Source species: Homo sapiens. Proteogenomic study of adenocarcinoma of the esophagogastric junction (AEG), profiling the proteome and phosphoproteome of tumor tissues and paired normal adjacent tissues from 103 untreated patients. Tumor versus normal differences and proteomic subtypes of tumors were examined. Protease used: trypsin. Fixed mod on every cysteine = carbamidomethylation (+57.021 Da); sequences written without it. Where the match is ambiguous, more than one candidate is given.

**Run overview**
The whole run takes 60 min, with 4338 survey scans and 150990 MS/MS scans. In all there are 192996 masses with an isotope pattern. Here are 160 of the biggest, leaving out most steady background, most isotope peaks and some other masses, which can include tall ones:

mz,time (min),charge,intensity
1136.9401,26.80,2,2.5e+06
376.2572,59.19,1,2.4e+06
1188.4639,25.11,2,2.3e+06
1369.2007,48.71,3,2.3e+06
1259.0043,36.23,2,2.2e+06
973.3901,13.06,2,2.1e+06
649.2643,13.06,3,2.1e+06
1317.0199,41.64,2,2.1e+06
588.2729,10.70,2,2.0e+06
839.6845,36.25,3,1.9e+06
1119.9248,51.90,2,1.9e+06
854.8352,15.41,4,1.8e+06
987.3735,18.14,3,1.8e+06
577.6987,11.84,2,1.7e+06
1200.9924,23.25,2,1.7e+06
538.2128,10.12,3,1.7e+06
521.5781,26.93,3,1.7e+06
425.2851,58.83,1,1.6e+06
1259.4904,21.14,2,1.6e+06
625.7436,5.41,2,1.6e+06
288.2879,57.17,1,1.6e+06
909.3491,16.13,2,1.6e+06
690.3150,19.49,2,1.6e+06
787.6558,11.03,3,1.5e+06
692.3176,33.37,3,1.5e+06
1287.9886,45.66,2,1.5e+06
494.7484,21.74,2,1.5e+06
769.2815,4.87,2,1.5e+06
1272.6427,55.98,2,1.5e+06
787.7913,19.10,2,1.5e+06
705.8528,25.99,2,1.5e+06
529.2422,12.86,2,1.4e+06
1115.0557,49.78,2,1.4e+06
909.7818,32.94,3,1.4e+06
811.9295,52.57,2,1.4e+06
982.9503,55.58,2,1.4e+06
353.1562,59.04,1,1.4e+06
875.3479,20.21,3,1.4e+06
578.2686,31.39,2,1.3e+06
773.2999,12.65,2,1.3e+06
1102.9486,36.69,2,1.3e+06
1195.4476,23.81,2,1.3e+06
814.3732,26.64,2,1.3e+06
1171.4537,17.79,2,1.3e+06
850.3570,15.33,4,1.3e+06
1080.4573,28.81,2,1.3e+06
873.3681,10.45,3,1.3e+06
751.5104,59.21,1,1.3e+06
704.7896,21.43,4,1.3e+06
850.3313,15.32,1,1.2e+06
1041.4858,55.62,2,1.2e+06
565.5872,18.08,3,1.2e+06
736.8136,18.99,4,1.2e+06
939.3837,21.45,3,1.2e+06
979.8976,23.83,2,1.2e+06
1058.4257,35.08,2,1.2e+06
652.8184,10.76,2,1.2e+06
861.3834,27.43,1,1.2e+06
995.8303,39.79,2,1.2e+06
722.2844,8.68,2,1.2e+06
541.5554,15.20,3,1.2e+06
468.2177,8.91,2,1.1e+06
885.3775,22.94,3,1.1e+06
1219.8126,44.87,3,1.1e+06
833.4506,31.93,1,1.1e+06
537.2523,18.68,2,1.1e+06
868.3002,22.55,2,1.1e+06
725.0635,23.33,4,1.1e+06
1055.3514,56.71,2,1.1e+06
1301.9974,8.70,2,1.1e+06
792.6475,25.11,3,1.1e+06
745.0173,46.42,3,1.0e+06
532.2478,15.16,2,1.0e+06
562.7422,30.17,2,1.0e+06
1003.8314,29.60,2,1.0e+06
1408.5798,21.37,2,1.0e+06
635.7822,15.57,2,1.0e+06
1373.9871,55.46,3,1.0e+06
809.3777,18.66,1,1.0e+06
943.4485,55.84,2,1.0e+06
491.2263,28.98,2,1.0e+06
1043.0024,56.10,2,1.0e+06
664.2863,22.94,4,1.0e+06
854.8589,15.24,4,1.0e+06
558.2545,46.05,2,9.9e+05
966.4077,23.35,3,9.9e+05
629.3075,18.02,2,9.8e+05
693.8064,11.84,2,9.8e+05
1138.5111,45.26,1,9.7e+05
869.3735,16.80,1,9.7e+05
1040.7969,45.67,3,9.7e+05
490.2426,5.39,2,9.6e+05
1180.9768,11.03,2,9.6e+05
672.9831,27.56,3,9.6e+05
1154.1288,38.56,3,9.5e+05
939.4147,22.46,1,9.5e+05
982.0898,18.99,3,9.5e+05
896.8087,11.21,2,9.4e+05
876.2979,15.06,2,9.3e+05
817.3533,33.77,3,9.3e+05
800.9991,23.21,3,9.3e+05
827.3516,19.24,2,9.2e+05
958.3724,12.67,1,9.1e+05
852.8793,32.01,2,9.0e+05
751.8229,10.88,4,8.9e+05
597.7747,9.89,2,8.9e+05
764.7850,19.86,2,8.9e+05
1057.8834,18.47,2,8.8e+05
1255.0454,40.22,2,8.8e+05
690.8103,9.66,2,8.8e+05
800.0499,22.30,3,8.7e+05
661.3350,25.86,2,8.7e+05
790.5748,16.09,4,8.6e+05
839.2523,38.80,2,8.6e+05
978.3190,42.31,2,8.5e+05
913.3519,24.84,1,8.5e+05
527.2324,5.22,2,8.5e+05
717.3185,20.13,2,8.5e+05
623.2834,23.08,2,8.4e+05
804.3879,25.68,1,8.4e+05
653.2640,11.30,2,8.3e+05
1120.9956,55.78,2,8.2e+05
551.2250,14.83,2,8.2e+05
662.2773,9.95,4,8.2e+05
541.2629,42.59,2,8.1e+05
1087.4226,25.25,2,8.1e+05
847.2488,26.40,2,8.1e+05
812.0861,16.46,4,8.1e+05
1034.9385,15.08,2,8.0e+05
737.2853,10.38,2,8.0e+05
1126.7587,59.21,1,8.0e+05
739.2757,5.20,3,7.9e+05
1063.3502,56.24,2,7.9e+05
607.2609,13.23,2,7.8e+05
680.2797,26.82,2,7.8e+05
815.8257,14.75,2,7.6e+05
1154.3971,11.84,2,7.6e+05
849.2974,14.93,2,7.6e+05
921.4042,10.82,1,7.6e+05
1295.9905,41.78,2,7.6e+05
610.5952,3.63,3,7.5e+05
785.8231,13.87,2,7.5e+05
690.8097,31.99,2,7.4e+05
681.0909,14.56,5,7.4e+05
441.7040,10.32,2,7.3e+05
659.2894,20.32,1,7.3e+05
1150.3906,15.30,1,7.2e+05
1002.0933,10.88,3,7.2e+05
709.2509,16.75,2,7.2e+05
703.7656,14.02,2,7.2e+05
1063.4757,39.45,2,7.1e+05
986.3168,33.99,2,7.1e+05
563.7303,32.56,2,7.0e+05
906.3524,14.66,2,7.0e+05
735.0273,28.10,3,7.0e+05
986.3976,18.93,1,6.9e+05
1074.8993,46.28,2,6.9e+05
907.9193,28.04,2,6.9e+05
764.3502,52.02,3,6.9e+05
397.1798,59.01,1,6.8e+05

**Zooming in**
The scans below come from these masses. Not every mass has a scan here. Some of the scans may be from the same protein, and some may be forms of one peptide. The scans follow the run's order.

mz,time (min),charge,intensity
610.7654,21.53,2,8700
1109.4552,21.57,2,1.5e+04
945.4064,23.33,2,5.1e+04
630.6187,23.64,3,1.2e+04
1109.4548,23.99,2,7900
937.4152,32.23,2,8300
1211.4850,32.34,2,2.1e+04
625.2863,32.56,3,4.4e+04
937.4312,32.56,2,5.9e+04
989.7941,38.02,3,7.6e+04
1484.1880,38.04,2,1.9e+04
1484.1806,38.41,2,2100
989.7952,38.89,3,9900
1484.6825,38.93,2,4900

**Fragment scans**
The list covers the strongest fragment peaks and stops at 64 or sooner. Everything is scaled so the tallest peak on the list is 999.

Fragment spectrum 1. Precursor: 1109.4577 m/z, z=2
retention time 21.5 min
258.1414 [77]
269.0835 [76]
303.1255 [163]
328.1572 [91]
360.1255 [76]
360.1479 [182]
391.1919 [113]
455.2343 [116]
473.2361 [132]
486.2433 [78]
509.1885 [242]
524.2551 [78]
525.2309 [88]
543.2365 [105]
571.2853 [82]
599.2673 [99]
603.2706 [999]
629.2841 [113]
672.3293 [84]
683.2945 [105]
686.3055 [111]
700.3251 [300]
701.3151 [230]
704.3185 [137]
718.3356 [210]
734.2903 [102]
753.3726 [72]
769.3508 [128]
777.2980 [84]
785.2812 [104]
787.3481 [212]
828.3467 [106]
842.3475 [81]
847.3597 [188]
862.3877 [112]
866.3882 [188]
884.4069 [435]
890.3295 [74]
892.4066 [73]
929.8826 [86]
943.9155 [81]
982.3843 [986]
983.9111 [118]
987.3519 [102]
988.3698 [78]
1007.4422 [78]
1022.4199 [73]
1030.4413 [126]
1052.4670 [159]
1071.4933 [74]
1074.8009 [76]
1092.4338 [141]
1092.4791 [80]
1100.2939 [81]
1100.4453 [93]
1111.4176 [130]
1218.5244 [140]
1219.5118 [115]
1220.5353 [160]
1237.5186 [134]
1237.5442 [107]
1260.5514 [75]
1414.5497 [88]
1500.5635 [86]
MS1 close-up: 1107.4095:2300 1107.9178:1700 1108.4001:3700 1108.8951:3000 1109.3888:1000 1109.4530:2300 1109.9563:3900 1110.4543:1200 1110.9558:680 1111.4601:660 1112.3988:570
Proposed peptides:
1. TNSGISSASGGSTEPTT[Phospho]PDSER, likely, 65%
2. TNSGISSASGGSTEPT[Phospho]TPDSER, long shot, 25%
Same sequence; the site is what is uncertain.
From: Ral GTPase-activating protein subunit beta (RALGAPB, Q86X10)
Fragment assignments for the leading candidate:
603.2706 → y5
982.3843 → y8
884.4069 → y8-H3PO4
700.3251 → b8-H2O
701.3151 → b8-NH3
787.3481 → b9-H2O
718.3356 → b8
360.1479 → b4
303.1255 → b3
1218.5244 → b14-H2O
473.2361 → b5
1111.4176 → y9
1219.5118 → b14-NH3
391.1919 → y3
629.2841 → b7-H2O
862.3877 → b10
686.3055 → y6-H3PO4
543.2365 → b6-NH3
1100.4453 → prec-H2O 2+
929.8826 → y18 2+
1500.5635 → y14
777.2980 → y15-H2O 2+
258.1414 → internal SGI

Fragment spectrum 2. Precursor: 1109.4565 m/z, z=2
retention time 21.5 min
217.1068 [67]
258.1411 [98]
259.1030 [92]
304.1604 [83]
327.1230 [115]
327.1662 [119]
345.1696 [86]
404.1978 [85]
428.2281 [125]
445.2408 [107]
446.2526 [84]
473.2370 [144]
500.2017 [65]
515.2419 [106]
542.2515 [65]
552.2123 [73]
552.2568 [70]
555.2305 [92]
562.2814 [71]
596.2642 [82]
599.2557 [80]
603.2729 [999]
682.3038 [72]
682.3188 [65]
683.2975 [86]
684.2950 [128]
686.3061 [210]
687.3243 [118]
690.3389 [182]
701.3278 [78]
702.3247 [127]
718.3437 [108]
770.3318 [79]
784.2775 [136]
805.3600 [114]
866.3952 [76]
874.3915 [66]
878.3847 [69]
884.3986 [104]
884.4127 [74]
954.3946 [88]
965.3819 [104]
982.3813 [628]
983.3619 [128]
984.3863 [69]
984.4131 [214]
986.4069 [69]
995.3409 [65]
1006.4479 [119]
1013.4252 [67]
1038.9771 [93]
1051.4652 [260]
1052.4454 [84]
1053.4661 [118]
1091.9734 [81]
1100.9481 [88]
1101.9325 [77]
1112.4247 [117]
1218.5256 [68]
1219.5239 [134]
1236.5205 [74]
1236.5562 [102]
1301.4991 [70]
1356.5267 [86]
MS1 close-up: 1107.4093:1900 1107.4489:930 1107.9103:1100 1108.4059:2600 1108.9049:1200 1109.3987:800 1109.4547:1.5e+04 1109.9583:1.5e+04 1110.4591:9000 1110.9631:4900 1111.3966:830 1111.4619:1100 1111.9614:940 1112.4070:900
Proposed peptides:
1. TNSGISSASGGSTEPTT[Phospho]PDSER, very likely, 85%
From: Ral GTPase-activating protein subunit beta (RALGAPB, Q86X10)
Fragment assignments:
603.2729 → y5
982.3813 → y8
686.3061 → y6-H3PO4
690.3389 → a8
473.2370 → b5
784.2775 → y6
1219.5239 → b14-NH3
1006.4479 → b12
805.3600 → b9
718.3437 → b8
445.2408 → a5
259.1030 → internal NSG
1100.9481 → prec-NH3 2+
1356.5267 → y12
304.1604 → y2
884.4127 → y8-H3PO4
1236.5205 → b14
1218.5256 → b14-H2O
542.2515 → b6-H2O

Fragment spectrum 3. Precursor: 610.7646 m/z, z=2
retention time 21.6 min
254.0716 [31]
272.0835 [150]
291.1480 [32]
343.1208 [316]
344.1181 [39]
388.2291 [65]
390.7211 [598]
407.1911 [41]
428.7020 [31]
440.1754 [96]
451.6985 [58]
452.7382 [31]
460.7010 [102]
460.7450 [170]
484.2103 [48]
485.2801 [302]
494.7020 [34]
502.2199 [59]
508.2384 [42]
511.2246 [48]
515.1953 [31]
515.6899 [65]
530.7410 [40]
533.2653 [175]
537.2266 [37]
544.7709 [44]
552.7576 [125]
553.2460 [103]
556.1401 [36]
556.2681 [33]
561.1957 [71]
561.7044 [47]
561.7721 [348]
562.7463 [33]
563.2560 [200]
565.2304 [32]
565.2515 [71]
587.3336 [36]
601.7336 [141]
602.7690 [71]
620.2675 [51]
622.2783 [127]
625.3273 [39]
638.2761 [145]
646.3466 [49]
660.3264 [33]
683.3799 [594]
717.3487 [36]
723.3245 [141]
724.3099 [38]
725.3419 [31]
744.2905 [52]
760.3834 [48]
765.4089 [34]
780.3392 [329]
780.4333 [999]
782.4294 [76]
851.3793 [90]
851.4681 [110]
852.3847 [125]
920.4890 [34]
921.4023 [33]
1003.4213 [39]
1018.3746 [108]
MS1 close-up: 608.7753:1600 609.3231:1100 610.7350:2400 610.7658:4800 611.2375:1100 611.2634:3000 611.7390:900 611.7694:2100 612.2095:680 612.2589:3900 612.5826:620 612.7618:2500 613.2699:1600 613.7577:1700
Proposed peptides:
1. SDS[Phospho]APPTPVNR, likely, 75%
2. S[Phospho]DSAPPTPVNR, long shot, 20%
Same sequence; the site is what is uncertain.
From: Ral GTPase-activating protein subunit beta (RALGAPB, Q86X10)
Fragment assignments for the leading candidate:
780.4333 → y7
390.7211 → y7 2+
683.3799 → y6
561.7721 → prec-H3PO4 2+
343.1208 → b4-H3PO4
485.2801 → y4
460.7450 → y9-H3PO4 2+
272.0835 → b3-H3PO4
638.2761 → b7-H3PO4
851.4681 → y8
440.1754 → b5-H3PO4
388.2291 → y3
537.2266 → b6-H3PO4
920.4890 → y9-H3PO4

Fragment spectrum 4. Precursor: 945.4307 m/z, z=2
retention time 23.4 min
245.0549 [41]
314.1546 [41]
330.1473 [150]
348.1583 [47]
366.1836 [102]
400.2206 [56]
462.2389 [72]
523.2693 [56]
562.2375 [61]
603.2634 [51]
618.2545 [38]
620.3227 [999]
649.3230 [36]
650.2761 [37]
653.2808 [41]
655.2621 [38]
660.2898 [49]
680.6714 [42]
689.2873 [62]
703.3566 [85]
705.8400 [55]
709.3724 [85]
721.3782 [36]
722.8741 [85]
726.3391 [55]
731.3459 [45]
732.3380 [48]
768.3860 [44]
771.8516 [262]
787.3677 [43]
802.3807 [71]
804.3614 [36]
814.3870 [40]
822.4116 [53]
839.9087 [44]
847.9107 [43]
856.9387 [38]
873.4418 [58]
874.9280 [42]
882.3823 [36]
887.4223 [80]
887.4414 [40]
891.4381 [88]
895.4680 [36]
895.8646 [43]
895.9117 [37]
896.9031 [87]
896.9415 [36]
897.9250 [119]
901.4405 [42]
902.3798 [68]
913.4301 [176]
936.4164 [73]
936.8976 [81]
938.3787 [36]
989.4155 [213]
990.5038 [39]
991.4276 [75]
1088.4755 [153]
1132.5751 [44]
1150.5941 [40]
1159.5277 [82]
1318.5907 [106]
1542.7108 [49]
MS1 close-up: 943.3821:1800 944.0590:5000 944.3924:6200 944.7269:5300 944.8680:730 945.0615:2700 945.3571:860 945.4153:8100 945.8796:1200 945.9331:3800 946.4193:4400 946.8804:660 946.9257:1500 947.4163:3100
Proposed peptides:
1. LSM[Oxidation]PQSAAVSTT[Phospho]PPHNR, likely, 80%
2. LSM[Oxidation]PQSAAVS[Phospho]TTPPHNR, long shot, 15%
Same sequence; the site is what is uncertain.
From: Ral GTPase-activating protein subunit beta (RALGAPB, Q86X10)
Fragment assignments for the leading candidate:
620.3227 → y5
771.8516 → y14 2+
989.4155 → y8
913.4301 → prec-CH4SO 2+
1088.4755 → y9
330.1473 → b3-H2O
891.4381 → y8-H3PO4
703.3566 → y6-H3PO4
722.8741 → y14-H3PO4 2+
1159.5277 → y10
936.4164 → prec-H2O 2+
802.3807 → b8
902.3798 → y7
873.4418 → a9
523.2693 → y4
660.2898 → b6
1542.7108 → y14
348.1583 → b3
731.3459 → b7
1132.5751 → y11-H3PO4
839.9087 → y16-H3PO4 2+
901.4405 → b9
990.5038 → y9-H3PO4

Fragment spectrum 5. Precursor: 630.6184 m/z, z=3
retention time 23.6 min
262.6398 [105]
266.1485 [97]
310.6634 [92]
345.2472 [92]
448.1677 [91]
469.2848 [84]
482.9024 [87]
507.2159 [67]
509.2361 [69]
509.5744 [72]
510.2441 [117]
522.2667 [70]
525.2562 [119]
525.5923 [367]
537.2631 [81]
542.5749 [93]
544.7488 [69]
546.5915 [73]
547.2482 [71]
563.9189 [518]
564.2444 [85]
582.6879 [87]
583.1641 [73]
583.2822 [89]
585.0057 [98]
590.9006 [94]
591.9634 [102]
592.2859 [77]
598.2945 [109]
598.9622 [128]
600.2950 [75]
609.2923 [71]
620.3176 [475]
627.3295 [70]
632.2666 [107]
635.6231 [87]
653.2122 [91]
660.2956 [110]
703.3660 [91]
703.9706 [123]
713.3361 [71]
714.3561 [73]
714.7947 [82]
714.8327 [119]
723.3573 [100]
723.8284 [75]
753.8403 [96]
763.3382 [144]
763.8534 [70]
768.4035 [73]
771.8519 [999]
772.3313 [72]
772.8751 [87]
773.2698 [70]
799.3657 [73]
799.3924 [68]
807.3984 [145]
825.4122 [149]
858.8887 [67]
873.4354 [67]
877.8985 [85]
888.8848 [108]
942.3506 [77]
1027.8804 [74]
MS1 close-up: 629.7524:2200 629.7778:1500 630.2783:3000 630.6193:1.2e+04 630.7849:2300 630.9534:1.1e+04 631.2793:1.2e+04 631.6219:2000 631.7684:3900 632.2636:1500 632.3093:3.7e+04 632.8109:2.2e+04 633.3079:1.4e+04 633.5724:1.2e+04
Proposed peptides:
1. LSM[Oxidation]PQSAAVSTT[Phospho]PPHNR, toss-up, 45%
2. LSM[Oxidation]PQSAAVS[Phospho]TTPPHNR, long shot, 30%
3. LSM[Oxidation]PQSAAVST[Phospho]TPPHNR, long shot, 10%
Same sequence; the site is what is uncertain.
From: Ral GTPase-activating protein subunit beta (RALGAPB, Q86X10)
Fragment assignments for the leading candidate:
771.8519 → y14 2+
620.3176 → y5
763.3382 → y14-NH3 2+
660.2956 → b6
888.8848 → y16 2+
310.6634 → y5 2+
703.3660 → y6-H3PO4
544.7488 → y9 2+

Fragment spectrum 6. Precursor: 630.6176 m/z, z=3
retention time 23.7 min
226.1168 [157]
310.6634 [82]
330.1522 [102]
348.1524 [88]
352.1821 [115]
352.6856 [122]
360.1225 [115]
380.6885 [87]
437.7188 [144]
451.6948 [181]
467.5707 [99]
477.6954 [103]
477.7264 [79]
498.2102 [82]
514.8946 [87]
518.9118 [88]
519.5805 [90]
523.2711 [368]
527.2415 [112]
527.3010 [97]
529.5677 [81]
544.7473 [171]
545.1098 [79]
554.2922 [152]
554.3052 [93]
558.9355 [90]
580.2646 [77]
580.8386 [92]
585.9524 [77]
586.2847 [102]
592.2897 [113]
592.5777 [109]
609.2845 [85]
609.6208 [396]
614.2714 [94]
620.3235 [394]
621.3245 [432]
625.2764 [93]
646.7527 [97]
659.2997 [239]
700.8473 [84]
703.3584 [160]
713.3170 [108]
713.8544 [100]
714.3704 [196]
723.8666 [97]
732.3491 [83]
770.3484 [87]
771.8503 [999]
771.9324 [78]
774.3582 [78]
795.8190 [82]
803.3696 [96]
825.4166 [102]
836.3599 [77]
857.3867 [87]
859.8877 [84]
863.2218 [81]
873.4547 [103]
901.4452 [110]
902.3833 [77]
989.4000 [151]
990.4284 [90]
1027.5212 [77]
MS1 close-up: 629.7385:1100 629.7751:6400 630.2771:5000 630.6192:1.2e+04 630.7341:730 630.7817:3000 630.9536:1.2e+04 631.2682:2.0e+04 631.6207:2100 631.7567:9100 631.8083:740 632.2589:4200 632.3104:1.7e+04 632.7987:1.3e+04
Proposed peptides:
1. LSM[Oxidation]PQSAAVSTT[Phospho]PPHNR, near certain, 98%
From: Ral GTPase-activating protein subunit beta (RALGAPB, Q86X10)
Fragment assignments:
771.8503 → y14 2+
620.3235 → y5
523.2711 → y4
659.2997 → y12 2+
451.6948 → y7 2+
544.7473 → y9 2+
703.3584 → y6-H3PO4
554.2922 → internal PQSAAV
352.1821 → y6-H3PO4 2+
901.4452 → b9
713.3170 → b7-H2O
330.1522 → b3-H2O
348.1524 → b3
609.2845 → prec-CH4SO 3+
310.6634 → y5 2+
580.2646 → y10 2+
836.3599 → y15-H2O 2+
902.3833 → y7

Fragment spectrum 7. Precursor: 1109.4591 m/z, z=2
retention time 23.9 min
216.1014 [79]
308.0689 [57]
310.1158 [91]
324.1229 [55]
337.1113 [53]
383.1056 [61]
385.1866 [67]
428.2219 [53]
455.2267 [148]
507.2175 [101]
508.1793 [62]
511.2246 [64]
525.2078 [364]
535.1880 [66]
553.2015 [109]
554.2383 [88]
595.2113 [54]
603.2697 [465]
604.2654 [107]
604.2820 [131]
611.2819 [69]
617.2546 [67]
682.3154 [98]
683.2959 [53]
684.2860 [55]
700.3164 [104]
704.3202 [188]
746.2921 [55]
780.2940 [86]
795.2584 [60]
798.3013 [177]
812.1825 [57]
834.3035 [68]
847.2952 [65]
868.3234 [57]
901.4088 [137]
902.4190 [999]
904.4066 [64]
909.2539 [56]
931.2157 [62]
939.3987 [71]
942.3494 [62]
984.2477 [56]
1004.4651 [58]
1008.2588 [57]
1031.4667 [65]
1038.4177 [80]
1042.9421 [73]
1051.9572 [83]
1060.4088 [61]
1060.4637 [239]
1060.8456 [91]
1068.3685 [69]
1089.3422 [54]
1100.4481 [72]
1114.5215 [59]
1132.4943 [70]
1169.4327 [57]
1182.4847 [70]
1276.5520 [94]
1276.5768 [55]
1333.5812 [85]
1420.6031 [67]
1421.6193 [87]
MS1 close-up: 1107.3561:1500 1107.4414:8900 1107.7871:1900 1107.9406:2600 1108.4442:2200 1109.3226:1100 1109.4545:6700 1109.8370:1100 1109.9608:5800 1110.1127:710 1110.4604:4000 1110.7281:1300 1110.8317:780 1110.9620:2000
Proposed peptides:
1. TNS[Phospho]GISSASGGSTEPTTPDSER, toss-up, 60%
2. T[Phospho]NSGISSASGGSTEPTTPDSER, long shot, 35%
Same sequence; the site is what is uncertain.
From: Ral GTPase-activating protein subunit beta (RALGAPB, Q86X10)
Fragment assignments for the leading candidate:
902.4190 → y8
603.2697 → y5
525.2078 → a5
1060.4637 → prec-H3PO4 2+
704.3202 → y6
798.3013 → b8
455.2267 → b5-H3PO4
901.4088 → b11-H3PO4
553.2015 → b5
700.3164 → b8-H3PO4
780.2940 → b8-H2O
1333.5812 → y13
216.1014 → b2
1100.4481 → prec-H2O 2+
1132.4943 → y10
1420.6031 → y14
535.1880 → b5-H2O
1031.4667 → y9
942.3494 → b10
1114.5215 → y10-H2O
868.3234 → b9-NH3
1169.4327 → b13-H2O
1276.5768 → y12

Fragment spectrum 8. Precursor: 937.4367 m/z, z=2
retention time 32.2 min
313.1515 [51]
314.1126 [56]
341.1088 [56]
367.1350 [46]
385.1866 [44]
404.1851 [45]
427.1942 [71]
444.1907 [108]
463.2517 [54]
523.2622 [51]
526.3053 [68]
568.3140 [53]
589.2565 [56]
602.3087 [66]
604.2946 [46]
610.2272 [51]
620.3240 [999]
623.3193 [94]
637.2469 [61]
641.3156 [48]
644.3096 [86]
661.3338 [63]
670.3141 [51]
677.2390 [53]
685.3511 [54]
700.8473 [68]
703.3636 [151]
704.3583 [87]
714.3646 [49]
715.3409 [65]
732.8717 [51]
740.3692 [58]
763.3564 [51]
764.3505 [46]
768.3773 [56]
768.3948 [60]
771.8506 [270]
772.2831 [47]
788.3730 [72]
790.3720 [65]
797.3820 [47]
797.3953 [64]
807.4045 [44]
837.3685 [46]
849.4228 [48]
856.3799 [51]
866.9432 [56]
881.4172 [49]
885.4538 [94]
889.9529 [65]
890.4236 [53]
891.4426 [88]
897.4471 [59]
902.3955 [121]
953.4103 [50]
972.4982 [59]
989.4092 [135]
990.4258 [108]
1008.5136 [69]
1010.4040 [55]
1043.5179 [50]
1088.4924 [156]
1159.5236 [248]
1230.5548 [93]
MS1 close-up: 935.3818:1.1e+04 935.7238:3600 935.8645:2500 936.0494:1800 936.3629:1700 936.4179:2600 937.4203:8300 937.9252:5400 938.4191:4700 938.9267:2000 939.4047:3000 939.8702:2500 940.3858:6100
Relative to scan 6, the neutral mass is about 15.97 Da lighter. Shared peaks include that scan's y5, y7 and y14 2+. Moved by the same mass: that scan's b9 to 885.4538.
Proposed peptides:
1. LSMPQSAAVSTT[Phospho]PPHNR, near certain, 98%
From: Ral GTPase-activating protein subunit beta (RALGAPB, Q86X10)
Fragment assignments:
620.3240 → y5
771.8506 → y14 2+
1159.5236 → y10
1088.4924 → y9
703.3636 → y6-H3PO4
989.4092 → y8
902.3955 → y7
444.1907 → internal SMPQ
885.4538 → b9
1230.5548 → y11
891.4426 → y8-H3PO4
644.3096 → b6
788.3730 → y15-H3PO4 2+
715.3409 → b7
972.4982 → b10
768.3773 → b8-H2O
763.3564 → y14-NH3 2+
313.1515 → internal PQS
837.3685 → y15 2+

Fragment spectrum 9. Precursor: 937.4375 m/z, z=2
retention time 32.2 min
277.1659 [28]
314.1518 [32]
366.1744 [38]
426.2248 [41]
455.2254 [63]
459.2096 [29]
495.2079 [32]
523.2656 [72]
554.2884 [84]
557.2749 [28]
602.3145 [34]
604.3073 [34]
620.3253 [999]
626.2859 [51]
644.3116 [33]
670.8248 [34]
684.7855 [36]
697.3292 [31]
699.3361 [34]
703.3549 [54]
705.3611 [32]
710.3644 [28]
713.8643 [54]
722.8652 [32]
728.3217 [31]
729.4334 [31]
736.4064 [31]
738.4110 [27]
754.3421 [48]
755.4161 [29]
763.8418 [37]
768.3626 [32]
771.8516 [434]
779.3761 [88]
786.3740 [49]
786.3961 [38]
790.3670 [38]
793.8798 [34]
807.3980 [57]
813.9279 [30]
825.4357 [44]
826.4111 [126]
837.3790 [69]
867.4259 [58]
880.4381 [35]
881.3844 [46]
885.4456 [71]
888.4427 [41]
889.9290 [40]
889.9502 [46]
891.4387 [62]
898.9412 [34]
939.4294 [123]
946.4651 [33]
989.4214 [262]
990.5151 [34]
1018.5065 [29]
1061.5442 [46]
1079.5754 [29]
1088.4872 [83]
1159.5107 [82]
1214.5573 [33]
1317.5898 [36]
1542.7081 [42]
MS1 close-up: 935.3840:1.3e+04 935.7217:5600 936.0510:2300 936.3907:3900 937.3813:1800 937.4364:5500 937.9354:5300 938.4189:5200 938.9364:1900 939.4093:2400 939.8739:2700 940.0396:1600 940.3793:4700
The same precursor as scan 8 and at about the same time. Recurring here: scan 8's b6, b9, y5, y8, y9, y10, y14 2+ and y15 2+.
Proposed peptides:
1. LSMPQSAAVSTT[Phospho]PPHNR, very likely, 95%
From: Ral GTPase-activating protein subunit beta (RALGAPB, Q86X10)
Fragment assignments:
620.3253 → y5
771.8516 → y14 2+
989.4214 → y8
554.2884 → internal PQSAAV
1088.4872 → y9
1159.5107 → y10
523.2656 → y4
885.4456 → b9
837.3790 → y15 2+
455.2254 → internal PQSAA
891.4387 → y8-H3PO4
867.4259 → b9-H2O
703.3549 → y6-H3PO4
626.2859 → b6-H2O
786.3740 → b8
1061.5442 → y10-H3PO4
1542.7081 → y14
888.4427 → prec-H3PO4 2+
426.2248 → y3
1317.5898 → y12
990.5151 → y9-H3PO4
644.3116 → b6
722.8652 → y14-H3PO4 2+
495.2079 → y8 2+
768.3626 → b8-H2O
314.1518 → b3-H2O
697.3292 → b7-H2O
557.2749 → b5

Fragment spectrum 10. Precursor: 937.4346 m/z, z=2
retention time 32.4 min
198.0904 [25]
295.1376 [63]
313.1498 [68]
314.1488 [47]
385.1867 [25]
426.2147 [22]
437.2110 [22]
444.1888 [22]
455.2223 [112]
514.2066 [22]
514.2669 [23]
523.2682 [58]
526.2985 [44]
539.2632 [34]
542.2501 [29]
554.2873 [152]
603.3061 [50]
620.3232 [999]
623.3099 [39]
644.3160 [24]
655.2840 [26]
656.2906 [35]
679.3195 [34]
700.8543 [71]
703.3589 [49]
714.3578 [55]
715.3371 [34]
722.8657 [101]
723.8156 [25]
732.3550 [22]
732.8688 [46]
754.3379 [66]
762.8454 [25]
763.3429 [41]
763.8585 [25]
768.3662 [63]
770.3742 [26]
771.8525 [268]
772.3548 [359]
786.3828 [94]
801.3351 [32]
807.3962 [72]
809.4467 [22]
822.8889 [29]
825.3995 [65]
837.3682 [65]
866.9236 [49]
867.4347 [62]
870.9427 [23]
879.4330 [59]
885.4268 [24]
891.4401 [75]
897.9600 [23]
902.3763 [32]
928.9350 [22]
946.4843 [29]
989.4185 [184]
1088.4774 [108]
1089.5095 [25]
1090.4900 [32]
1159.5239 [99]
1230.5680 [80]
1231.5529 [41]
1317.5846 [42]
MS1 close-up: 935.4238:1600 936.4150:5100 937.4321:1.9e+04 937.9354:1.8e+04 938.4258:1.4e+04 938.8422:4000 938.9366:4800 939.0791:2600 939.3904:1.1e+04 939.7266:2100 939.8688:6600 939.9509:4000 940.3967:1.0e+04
The same precursor as scan 8 and at about the same time. Shared peaks include that scan's y5, y7, y8, y9, y10, y11, y14 2+ and y15 2+.
Proposed peptides:
1. LSMPQSAAVSTT[Phospho]PPHNR, near certain, 99%
From: Ral GTPase-activating protein subunit beta (RALGAPB, Q86X10)
Fragment assignments:
620.3232 → y5
772.3548 → y14 2+ 13C
771.8525 → y14 2+
989.4185 → y8
554.2873 → internal PQSAAV
455.2223 → internal PQSAA
1088.4774 → y9
722.8657 → y14-H3PO4 2+
1159.5239 → y10
786.3828 → b8
1230.5680 → y11
891.4401 → y8-H3PO4
313.1498 → internal PQS
837.3682 → y15 2+
295.1376 → internal PQS-H2O
768.3662 → b8-H2O
867.4347 → b9-H2O
523.2682 → y4
603.3061 → y5-NH3
703.3589 → y6-H3PO4
314.1488 → b3-H2O
1317.5846 → y12
763.3429 → y14-NH3 2+
539.2632 → b5-H2O
715.3371 → b7
902.3763 → y7
801.3351 → y6
762.8454 → y14-H2O 2+
644.3160 → b6
885.4268 → b9
426.2147 → y3
444.1888 → internal SMPQ
928.9350 → prec-NH3 2+

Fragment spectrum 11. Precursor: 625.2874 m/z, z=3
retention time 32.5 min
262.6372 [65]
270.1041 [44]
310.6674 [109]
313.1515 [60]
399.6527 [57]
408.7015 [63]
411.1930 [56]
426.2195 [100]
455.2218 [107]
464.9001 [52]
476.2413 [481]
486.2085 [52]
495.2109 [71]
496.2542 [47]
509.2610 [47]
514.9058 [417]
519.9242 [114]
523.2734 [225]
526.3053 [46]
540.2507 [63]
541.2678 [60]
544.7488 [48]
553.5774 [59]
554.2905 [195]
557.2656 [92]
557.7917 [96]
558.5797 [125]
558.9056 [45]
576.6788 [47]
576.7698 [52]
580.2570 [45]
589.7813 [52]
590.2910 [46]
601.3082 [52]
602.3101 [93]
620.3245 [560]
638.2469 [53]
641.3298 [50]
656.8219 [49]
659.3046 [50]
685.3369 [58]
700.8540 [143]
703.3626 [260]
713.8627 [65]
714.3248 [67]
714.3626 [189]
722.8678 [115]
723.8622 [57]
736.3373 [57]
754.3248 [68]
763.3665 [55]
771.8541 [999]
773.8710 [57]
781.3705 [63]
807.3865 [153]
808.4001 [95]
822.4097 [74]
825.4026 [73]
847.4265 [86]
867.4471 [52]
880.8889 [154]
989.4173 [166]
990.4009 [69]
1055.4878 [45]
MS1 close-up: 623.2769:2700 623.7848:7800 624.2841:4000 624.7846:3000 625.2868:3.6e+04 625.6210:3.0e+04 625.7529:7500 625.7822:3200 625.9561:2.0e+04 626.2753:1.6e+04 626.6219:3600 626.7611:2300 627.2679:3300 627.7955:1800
Same neutral mass as scan 10, in a different charge state and at about the same time. Shared peaks include scan 10's y3, y4, y5, y8 and y14 2+.
Proposed peptides:
1. LSMPQSAAVSTT[Phospho]PPHNR, toss-up, 60%
2. LSMPQSAAVS[Phospho]TTPPHNR, long shot, 35%
Same sequence; the site is what is uncertain.
From: Ral GTPase-activating protein subunit beta (RALGAPB, Q86X10)
Fragment assignments for the leading candidate:
771.8541 → y14 2+
620.3245 → y5
514.9058 → y14 3+
703.3626 → y6-H3PO4
523.2734 → y4
554.2905 → internal PQSAAV
989.4173 → y8
880.8889 → y16 2+
722.8678 → y14-H3PO4 2+
310.6674 → y5 2+
455.2218 → internal PQSAA
426.2195 → y3
557.2656 → b5
495.2109 → y8 2+
714.3248 → y13-H2O 2+
540.2507 → b5-NH3
313.1515 → internal PQS
867.4471 → b9-H2O
486.2085 → y8-H2O 2+
659.3046 → y12 2+
544.7488 → y9 2+
580.2570 → y10 2+

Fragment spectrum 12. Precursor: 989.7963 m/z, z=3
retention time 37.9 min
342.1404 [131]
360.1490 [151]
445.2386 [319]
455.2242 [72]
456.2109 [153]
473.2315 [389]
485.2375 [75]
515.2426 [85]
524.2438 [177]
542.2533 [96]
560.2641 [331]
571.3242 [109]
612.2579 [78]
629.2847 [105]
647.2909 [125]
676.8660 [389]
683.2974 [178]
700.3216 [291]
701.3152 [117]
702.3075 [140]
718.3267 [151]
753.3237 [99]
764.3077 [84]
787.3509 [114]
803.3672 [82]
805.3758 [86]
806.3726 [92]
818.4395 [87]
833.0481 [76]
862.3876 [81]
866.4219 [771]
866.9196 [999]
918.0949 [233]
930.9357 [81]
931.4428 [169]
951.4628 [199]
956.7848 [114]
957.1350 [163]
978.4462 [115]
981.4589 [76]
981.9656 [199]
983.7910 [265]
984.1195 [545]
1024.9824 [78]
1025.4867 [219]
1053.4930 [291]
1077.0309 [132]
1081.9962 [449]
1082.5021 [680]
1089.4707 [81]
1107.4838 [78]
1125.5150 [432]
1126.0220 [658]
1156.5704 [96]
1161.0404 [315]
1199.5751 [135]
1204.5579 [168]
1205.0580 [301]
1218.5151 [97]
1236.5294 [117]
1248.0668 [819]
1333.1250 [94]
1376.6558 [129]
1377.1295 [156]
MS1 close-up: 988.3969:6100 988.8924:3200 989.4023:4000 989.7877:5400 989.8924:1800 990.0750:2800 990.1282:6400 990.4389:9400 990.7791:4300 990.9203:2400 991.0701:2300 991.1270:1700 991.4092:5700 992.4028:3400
Compared with scan 2, this peptide measures about 749.47 Da heavier. The peaks in common include that scan's b5, b8, b9 and b14.
Proposed peptides:
1. TNSGISSASGGSTEPTT[Phospho]PDSERPAQALLR, likely, 75%
2. TNSGISSASGGSTEPT[Phospho]TPDSERPAQALLR, long shot, 20%
Same sequence; the site is what is uncertain.
From: Ral GTPase-activating protein subunit beta (RALGAPB, Q86X10)
Fragment assignments for the leading candidate:
866.9196 → y15 2+ 13C
1248.0668 → y24 2+
866.4219 → y15 2+
1082.5021 → y20 2+ 13C
1126.0220 → y21 2+ 13C
984.1195 → prec-NH3 3+
1081.9962 → y20 2+
1125.5150 → y21 2+
676.8660 → y12 2+
473.2315 → b5
560.2641 → b6
445.2386 → a5
1161.0404 → y22 2+
1205.0580 → y23 2+ 13C
1053.4930 → y19 2+
700.3216 → b8-H2O
983.7910 → prec-H2O 3+
918.0949 → y27 3+
931.4428 → y16 2+ 13C
1204.5579 → y23 2+
957.1350 → prec-H3PO4 3+
456.2109 → b5-NH3
360.1490 → b4
718.3267 → b8
342.1404 → b4-H2O
1376.6558 → y27 2+
647.2909 → b7
1236.5294 → b14
701.3152 → b8-NH3
787.3509 → b9-H2O
629.2847 → b7-H2O
1218.5151 → b14-H2O
542.2533 → b6-H2O
1333.1250 → y26 2+
805.3758 → b9
862.3876 → b10
1089.4707 → b13-H2O
930.9357 → y16 2+
1024.9824 → y18 2+
1107.4838 → b13
981.4589 → y17 2+
455.2242 → b5-H2O

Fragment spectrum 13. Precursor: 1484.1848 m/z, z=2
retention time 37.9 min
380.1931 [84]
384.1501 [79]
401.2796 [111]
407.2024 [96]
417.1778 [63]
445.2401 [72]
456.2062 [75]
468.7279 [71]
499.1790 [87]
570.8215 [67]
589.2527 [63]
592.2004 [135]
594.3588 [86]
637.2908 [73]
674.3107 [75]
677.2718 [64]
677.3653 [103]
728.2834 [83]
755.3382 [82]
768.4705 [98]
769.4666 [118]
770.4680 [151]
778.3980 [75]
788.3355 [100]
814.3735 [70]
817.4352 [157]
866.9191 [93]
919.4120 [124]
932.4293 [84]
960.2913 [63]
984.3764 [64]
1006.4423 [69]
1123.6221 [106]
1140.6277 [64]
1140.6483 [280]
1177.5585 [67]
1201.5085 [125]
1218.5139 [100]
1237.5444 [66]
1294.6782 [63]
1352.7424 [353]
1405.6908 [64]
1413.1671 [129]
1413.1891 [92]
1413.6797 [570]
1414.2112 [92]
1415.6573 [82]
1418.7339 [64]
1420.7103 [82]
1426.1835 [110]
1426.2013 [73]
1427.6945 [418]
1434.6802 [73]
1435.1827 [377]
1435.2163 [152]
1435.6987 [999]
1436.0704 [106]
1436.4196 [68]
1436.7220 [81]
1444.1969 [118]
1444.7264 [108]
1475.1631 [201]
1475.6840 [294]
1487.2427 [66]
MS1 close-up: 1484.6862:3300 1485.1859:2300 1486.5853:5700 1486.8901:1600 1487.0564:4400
Proposed peptides:
1. TNSGISSASGGSTEPTT[Phospho]PDSERPAQALLR, likely, 80%
2. TNSGISSASGGSTEPT[Phospho]TPDSERPAQALLR, long shot, 5%
Same sequence; the site is what is uncertain.
From: Ral GTPase-activating protein subunit beta (RALGAPB, Q86X10)
Fragment assignments for the leading candidate:
1475.6840 → prec-NH3 2+
1140.6483 → y10
817.4352 → y15-H3PO4 2+
592.2004 → internal PTT[Phospho]PD
919.4120 → b11
1123.6221 → y10-NH3
788.3355 → b9-NH3
1218.5139 → b14-H2O
768.4705 → y7
594.3588 → internal PAQALL
456.2062 → b5-NH3
1006.4423 → b12

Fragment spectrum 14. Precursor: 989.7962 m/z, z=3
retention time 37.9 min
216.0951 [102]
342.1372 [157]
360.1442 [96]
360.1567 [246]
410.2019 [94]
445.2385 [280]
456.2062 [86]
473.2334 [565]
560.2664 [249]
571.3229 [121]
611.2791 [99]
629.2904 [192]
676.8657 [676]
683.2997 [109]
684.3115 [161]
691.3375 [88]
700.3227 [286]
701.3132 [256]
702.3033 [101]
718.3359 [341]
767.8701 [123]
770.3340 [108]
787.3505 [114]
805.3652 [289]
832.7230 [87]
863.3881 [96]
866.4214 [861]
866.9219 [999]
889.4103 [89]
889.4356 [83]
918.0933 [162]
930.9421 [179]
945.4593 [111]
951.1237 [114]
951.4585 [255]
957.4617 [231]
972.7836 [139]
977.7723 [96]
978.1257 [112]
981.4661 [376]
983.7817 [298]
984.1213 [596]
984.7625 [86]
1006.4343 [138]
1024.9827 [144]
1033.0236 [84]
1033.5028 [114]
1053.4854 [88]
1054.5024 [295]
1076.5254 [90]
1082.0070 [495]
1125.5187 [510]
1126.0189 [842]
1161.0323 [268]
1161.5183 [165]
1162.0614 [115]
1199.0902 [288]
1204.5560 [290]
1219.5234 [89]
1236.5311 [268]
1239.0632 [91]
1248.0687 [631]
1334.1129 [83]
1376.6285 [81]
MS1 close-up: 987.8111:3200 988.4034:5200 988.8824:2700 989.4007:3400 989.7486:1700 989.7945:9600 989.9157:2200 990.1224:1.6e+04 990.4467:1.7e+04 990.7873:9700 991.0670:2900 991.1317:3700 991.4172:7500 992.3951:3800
Compared with scan 2, the neutral mass is about 749.47 Da heavier. Shared peaks include scan 2's b5, b8, b9, b12 and b14.
Proposed peptides:
1. TNSGISSASGGSTEPTT[Phospho]PDSERPAQALLR, likely, 70%
2. TNSGISSASGGSTEPT[Phospho]TPDSERPAQALLR, long shot, 15%
Same sequence; the site is what is uncertain.
From: Ral GTPase-activating protein subunit beta (RALGAPB, Q86X10)
Fragment assignments for the leading candidate:
866.9219 → y15 2+ 13C
866.4214 → y15 2+
1126.0189 → y21 2+ 13C
676.8657 → y12 2+
1248.0687 → y24 2+
984.1213 → prec-NH3 3+
473.2334 → b5
1125.5187 → y21 2+
1082.0070 → y20 2+
981.4661 → y17 2+
718.3359 → b8
983.7817 → prec-H2O 3+
1204.5560 → y23 2+
805.3652 → b9
1199.0902 → y24-H3PO4 2+
700.3227 → b8-H2O
445.2385 → a5
1161.0323 → y22 2+
1236.5311 → b14
701.3132 → b8-NH3
560.2664 → b6
629.2904 → b7-H2O
930.9421 → y16 2+
918.0933 → y27 3+
342.1372 → b4-H2O
1024.9827 → y18 2+
1006.4343 → b12
787.3505 → b9-H2O
216.0951 → b2
1239.0632 → y24-H2O 2+
1076.5254 → y21-H3PO4 2+
1053.4854 → y19 2+
456.2062 → b5-NH3
1033.0236 → y20-H3PO4 2+
1376.6285 → y27 2+

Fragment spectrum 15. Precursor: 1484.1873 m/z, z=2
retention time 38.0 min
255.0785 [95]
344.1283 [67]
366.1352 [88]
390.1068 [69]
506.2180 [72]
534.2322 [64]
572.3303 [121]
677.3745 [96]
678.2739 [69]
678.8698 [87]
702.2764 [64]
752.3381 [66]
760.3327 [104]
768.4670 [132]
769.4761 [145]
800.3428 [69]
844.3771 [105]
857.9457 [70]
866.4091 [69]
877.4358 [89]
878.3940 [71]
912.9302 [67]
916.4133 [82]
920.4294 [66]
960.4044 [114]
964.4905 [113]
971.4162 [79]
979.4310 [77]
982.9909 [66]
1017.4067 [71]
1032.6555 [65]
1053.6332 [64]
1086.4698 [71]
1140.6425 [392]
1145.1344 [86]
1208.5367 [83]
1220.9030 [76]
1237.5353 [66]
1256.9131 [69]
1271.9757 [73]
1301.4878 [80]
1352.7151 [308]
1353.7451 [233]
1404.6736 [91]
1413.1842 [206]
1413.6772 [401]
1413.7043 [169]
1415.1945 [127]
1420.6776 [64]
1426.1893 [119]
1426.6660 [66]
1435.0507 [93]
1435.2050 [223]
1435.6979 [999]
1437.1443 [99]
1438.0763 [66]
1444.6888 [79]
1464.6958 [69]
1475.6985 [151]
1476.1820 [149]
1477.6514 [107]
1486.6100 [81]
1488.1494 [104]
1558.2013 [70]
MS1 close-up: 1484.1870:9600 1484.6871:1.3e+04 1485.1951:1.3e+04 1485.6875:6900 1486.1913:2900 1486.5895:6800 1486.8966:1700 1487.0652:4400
Proposed peptides:
1. TNSGISSASGGSTEPTT[Phospho]PDSERPAQALLR, long shot, 30%
2. T[Phospho]NSGISSASGGSTEPTTPDSERPAQALLR, long shot, 10%
Same sequence; the site is what is uncertain.
From: Ral GTPase-activating protein subunit beta (RALGAPB, Q86X10), if the peptide is right
Fragment assignments for the leading candidate:
1140.6425 → y10
1352.7151 → y12
1435.2050 → prec-H3PO4 2+
768.4670 → y7
844.3771 → b10-H2O
866.4091 → y15 2+

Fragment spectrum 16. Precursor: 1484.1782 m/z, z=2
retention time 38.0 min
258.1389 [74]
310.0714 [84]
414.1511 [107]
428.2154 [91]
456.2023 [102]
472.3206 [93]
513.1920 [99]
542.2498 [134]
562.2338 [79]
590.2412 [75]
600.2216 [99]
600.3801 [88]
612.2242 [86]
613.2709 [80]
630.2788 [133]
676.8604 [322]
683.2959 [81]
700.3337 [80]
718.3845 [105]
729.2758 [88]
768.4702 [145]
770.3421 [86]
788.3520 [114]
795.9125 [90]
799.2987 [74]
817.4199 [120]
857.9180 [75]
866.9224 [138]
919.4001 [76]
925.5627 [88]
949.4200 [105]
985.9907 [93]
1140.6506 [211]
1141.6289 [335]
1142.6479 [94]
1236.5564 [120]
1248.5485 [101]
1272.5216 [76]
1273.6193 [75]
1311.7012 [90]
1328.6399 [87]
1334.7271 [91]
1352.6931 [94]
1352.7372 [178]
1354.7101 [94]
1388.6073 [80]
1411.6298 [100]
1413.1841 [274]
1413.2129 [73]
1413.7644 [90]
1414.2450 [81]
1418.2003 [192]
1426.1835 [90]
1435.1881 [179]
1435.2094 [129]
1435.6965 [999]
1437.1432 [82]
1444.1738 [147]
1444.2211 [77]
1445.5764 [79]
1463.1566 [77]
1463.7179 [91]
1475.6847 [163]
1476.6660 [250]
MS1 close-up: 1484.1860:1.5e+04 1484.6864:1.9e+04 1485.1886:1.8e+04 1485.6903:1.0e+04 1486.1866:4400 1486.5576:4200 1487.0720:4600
Proposed peptides:
1. TNSGISSASGGSTEPTT[Phospho]PDSERPAQALLR, very likely, 85%
From: Ral GTPase-activating protein subunit beta (RALGAPB, Q86X10)
Fragment assignments:
1140.6506 → y10
1352.7372 → y12
1475.6847 → prec-NH3 2+
768.4702 → y7
542.2498 → b6-H2O
630.2788 → b7-NH3
1435.2094 → prec-H3PO4 2+
1236.5564 → b14
788.3520 → b9-NH3
456.2023 → b5-NH3
1248.5485 → b25 2+
472.3206 → y4
1334.7271 → y12-H2O
600.3801 → y5
700.3337 → b8-H2O
1388.6073 → b28-NH3 2+
919.4001 → b11
857.9180 → y15-NH3 2+

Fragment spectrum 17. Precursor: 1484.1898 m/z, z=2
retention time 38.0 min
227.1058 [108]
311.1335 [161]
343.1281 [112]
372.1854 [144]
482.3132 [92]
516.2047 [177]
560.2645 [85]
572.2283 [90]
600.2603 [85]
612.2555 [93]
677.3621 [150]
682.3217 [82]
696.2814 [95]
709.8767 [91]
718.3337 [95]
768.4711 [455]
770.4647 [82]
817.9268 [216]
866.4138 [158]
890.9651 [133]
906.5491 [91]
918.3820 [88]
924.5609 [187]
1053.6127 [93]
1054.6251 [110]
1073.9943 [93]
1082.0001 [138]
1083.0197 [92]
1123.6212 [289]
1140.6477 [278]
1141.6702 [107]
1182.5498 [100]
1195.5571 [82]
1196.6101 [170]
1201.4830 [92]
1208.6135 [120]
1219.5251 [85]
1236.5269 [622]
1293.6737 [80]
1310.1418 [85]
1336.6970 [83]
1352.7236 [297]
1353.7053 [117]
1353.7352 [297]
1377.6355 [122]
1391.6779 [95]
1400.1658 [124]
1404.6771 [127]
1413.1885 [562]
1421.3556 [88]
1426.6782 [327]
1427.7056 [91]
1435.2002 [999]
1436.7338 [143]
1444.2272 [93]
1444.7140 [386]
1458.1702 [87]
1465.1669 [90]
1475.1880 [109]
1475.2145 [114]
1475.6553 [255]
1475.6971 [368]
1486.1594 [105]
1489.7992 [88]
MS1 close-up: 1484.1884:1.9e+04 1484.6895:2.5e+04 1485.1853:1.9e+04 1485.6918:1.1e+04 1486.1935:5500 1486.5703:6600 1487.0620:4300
Proposed peptides:
1. TNSGISSASGGSTEPTT[Phospho]PDSERPAQALLR, toss-up, 45%
2. TNSGISSASGGSTEPT[Phospho]TPDSERPAQALLR, toss-up, 40%
Same sequence; the site is what is uncertain.
From: Ral GTPase-activating protein subunit beta (RALGAPB, Q86X10)
Fragment assignments for the leading candidate:
1435.2002 → prec-H3PO4 2+
1236.5269 → b14
768.4711 → y7
1475.6971 → prec-H2O 2+ 13C
1352.7236 → y12
1353.7352 → y12 13C
1123.6212 → y10-NH3
1140.6477 → y10
1475.6553 → prec-NH3 2+
924.5609 → y8
866.4138 → y15 2+
372.1854 → internal NSGI
1082.0001 → y20 2+
343.1281 → b4-NH3
1054.6251 → y9 13C
1475.1880 → prec-H2O 2+
718.3337 → b8
1053.6127 → y9
560.2645 → b6
1195.5571 → y23-H2O 2+

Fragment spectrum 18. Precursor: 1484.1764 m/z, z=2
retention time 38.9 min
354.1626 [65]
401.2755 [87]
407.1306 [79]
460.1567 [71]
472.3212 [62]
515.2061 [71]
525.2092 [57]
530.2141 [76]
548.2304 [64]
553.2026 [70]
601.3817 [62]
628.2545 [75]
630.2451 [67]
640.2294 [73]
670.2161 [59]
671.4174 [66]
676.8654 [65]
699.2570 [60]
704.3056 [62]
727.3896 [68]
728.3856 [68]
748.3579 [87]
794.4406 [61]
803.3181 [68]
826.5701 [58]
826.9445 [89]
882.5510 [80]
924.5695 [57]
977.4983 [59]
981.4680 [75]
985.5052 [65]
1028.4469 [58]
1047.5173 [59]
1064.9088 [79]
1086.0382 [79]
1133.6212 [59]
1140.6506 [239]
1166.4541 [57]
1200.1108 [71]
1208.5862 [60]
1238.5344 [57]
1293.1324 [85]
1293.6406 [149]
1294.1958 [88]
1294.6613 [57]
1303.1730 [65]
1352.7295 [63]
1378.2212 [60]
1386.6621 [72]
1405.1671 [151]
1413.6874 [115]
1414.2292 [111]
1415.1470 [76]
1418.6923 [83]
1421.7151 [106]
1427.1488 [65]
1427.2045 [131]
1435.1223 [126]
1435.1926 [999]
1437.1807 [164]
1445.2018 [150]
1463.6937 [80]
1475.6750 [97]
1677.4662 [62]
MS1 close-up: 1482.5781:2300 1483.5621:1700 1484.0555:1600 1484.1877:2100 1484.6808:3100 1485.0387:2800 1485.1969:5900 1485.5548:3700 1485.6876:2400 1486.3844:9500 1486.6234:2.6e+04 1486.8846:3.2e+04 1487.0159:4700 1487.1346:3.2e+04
Proposed peptides:
1. TNS[Phospho]GISSASGGSTEPTTPDSERPAQALLR, toss-up, 45%
2. T[Phospho]NSGISSASGGSTEPTTPDSERPAQALLR, long shot, 30%
Same sequence; the site is what is uncertain.
From: Ral GTPase-activating protein subunit beta (RALGAPB, Q86X10), if the peptide is right
Fragment assignments for the leading candidate:
1435.1926 → prec-H3PO4 2+
1140.6506 → y10
1293.6406 → y26 2+ 13C
1475.6750 → prec-NH3 2+
1293.1324 → y26 2+
640.2294 → b6
553.2026 → b5
671.4174 → y6
1352.7295 → y12
472.3212 → y4
924.5695 → y8

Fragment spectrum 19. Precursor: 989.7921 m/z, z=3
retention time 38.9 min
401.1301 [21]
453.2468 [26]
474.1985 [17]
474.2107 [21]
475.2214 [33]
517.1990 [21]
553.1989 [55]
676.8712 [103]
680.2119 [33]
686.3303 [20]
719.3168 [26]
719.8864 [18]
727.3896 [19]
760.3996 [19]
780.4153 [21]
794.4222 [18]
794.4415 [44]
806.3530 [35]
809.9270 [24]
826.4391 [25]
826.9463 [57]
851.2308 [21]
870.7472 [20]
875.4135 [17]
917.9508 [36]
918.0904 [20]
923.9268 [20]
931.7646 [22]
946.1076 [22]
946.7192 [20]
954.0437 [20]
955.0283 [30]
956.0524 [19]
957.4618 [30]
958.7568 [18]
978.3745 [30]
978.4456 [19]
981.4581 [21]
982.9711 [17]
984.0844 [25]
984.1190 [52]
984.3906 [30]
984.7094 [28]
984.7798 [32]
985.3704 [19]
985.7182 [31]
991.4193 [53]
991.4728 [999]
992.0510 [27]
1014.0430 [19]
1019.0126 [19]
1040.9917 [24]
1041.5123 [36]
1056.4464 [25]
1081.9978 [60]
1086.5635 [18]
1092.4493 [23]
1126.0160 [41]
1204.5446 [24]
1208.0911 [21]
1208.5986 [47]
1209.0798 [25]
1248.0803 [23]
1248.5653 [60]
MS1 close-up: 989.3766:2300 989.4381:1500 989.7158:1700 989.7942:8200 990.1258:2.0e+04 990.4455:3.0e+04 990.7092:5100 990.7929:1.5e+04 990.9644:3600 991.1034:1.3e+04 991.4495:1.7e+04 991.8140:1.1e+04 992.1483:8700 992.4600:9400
Proposed peptides:
1. TNS[Phospho]GISSASGGSTEPTTPDSERPAQALLR, long shot, 20%
2. TNSGISSASGGST[Phospho]EPTTPDSERPAQALLR, long shot, 15%
3. TNSGISSASGGS[Phospho]TEPTTPDSERPAQALLR, long shot, 10%
4. T[Phospho]NSGISSASGGSTEPTTPDSERPAQALLR, long shot, 10%
Same sequence; the site is what is uncertain.
From: Ral GTPase-activating protein subunit beta (RALGAPB, Q86X10), if the peptide is right
Fragment assignments for the leading candidate:
676.8712 → y12 2+
553.1989 → b5
984.1190 → prec-NH3 3+
1208.5986 → y24 2+ 13C
826.4391 → y15 2+
1208.0911 → y24 2+
918.0904 → y27 3+
727.3896 → y13 2+

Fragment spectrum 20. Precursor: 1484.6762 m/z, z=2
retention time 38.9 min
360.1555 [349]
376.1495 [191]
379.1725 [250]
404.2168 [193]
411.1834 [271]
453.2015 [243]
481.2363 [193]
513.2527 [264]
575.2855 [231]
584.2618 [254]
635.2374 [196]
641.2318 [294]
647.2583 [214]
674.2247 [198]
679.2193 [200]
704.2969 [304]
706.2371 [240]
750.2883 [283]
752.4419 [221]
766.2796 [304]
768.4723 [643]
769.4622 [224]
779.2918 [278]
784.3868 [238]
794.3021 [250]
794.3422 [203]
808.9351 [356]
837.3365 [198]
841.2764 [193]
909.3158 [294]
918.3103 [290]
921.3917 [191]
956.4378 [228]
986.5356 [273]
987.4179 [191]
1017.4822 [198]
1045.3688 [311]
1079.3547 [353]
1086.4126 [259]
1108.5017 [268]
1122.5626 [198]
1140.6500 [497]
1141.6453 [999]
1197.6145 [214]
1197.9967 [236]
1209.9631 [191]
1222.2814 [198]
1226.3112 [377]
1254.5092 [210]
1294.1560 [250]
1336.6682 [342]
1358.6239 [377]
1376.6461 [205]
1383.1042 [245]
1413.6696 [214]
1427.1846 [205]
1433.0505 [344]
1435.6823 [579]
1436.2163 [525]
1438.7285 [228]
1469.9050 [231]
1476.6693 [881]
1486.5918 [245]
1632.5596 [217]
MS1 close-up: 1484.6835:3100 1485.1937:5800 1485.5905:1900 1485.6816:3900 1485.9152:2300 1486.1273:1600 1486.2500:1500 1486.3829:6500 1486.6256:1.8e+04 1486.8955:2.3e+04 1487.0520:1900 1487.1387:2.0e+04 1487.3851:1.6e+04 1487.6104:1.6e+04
Proposed peptides:
1. TNSGISSASGGSTEPTT[Phospho]PDSERPAQALLR picked at isotope +1, long shot, 10%
2. TNSGISSASGGSTEPT[Phospho]TPDSERPAQALLR picked at isotope +1, long shot, 10%
3. TNSGISSASGGS[Phospho]TEPTTPDSERPAQALLR picked at isotope +1, long shot, 5%
4. T[Phospho]NSGISSASGGSTEPTTPDSERPAQALLR picked at isotope +1, long shot, 5%
Same sequence; the site is what is uncertain.
From: Ral GTPase-activating protein subunit beta (RALGAPB, Q86X10), if the peptide is right
Fragment assignments for the leading candidate:
1141.6453 → y10 13C
768.4723 → y7
1140.6500 → y10
360.1555 → b4
1376.6461 → y27 2+

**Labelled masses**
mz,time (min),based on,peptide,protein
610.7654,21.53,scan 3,SDS[Phospho]APPTPVNR (site uncertain),RALGAPB
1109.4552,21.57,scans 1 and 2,TNSGISSASGGSTEPTT[Phospho]PDSER,RALGAPB
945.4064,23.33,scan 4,LSM[Oxidation]PQSAAVSTT[Phospho]PPHNR (site uncertain),RALGAPB
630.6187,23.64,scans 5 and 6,LSM[Oxidation]PQSAAVSTT[Phospho]PPHNR,RALGAPB
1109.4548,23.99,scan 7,TNS[Phospho]GISSASGGSTEPTTPDSER (site uncertain),RALGAPB
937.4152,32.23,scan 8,LSMPQSAAVSTT[Phospho]PPHNR,RALGAPB
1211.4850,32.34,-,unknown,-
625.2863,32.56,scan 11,LSMPQSAAVSTT[Phospho]PPHNR (site uncertain),RALGAPB
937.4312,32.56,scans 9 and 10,LSMPQSAAVSTT[Phospho]PPHNR,RALGAPB
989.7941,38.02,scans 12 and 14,TNSGISSASGGSTEPTT[Phospho]PDSERPAQALLR (site uncertain),RALGAPB
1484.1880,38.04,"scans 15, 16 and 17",TNSGISSASGGSTEPTT[Phospho]PDSERPAQALLR,RALGAPB
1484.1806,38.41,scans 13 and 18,TNSGISSASGGSTEPTT[Phospho]PDSERPAQALLR (site uncertain),RALGAPB
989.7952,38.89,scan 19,TNS[Phospho]GISSASGGSTEPTTPDSERPAQALLR (only a guess),"RALGAPB, if the peptide is right"
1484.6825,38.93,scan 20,TNSGISSASGGSTEPTT[Phospho]PDSERPAQALLR picked at isotope +1 (only a guess),"RALGAPB, if the peptide is right"

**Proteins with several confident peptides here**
- Scans 1, 2, 3, 4, 5, 6, 7, 8, 9, 10, 11, 12, 13, 14, 16 and 17: 4 peptides of Ral GTPase-activating protein subunit beta (RALGAPB, Q86X10). These scans cover residues 357-384 and 718-746 of its 1494 residues. Scans 15, 18, 19 and 20 may belong here too.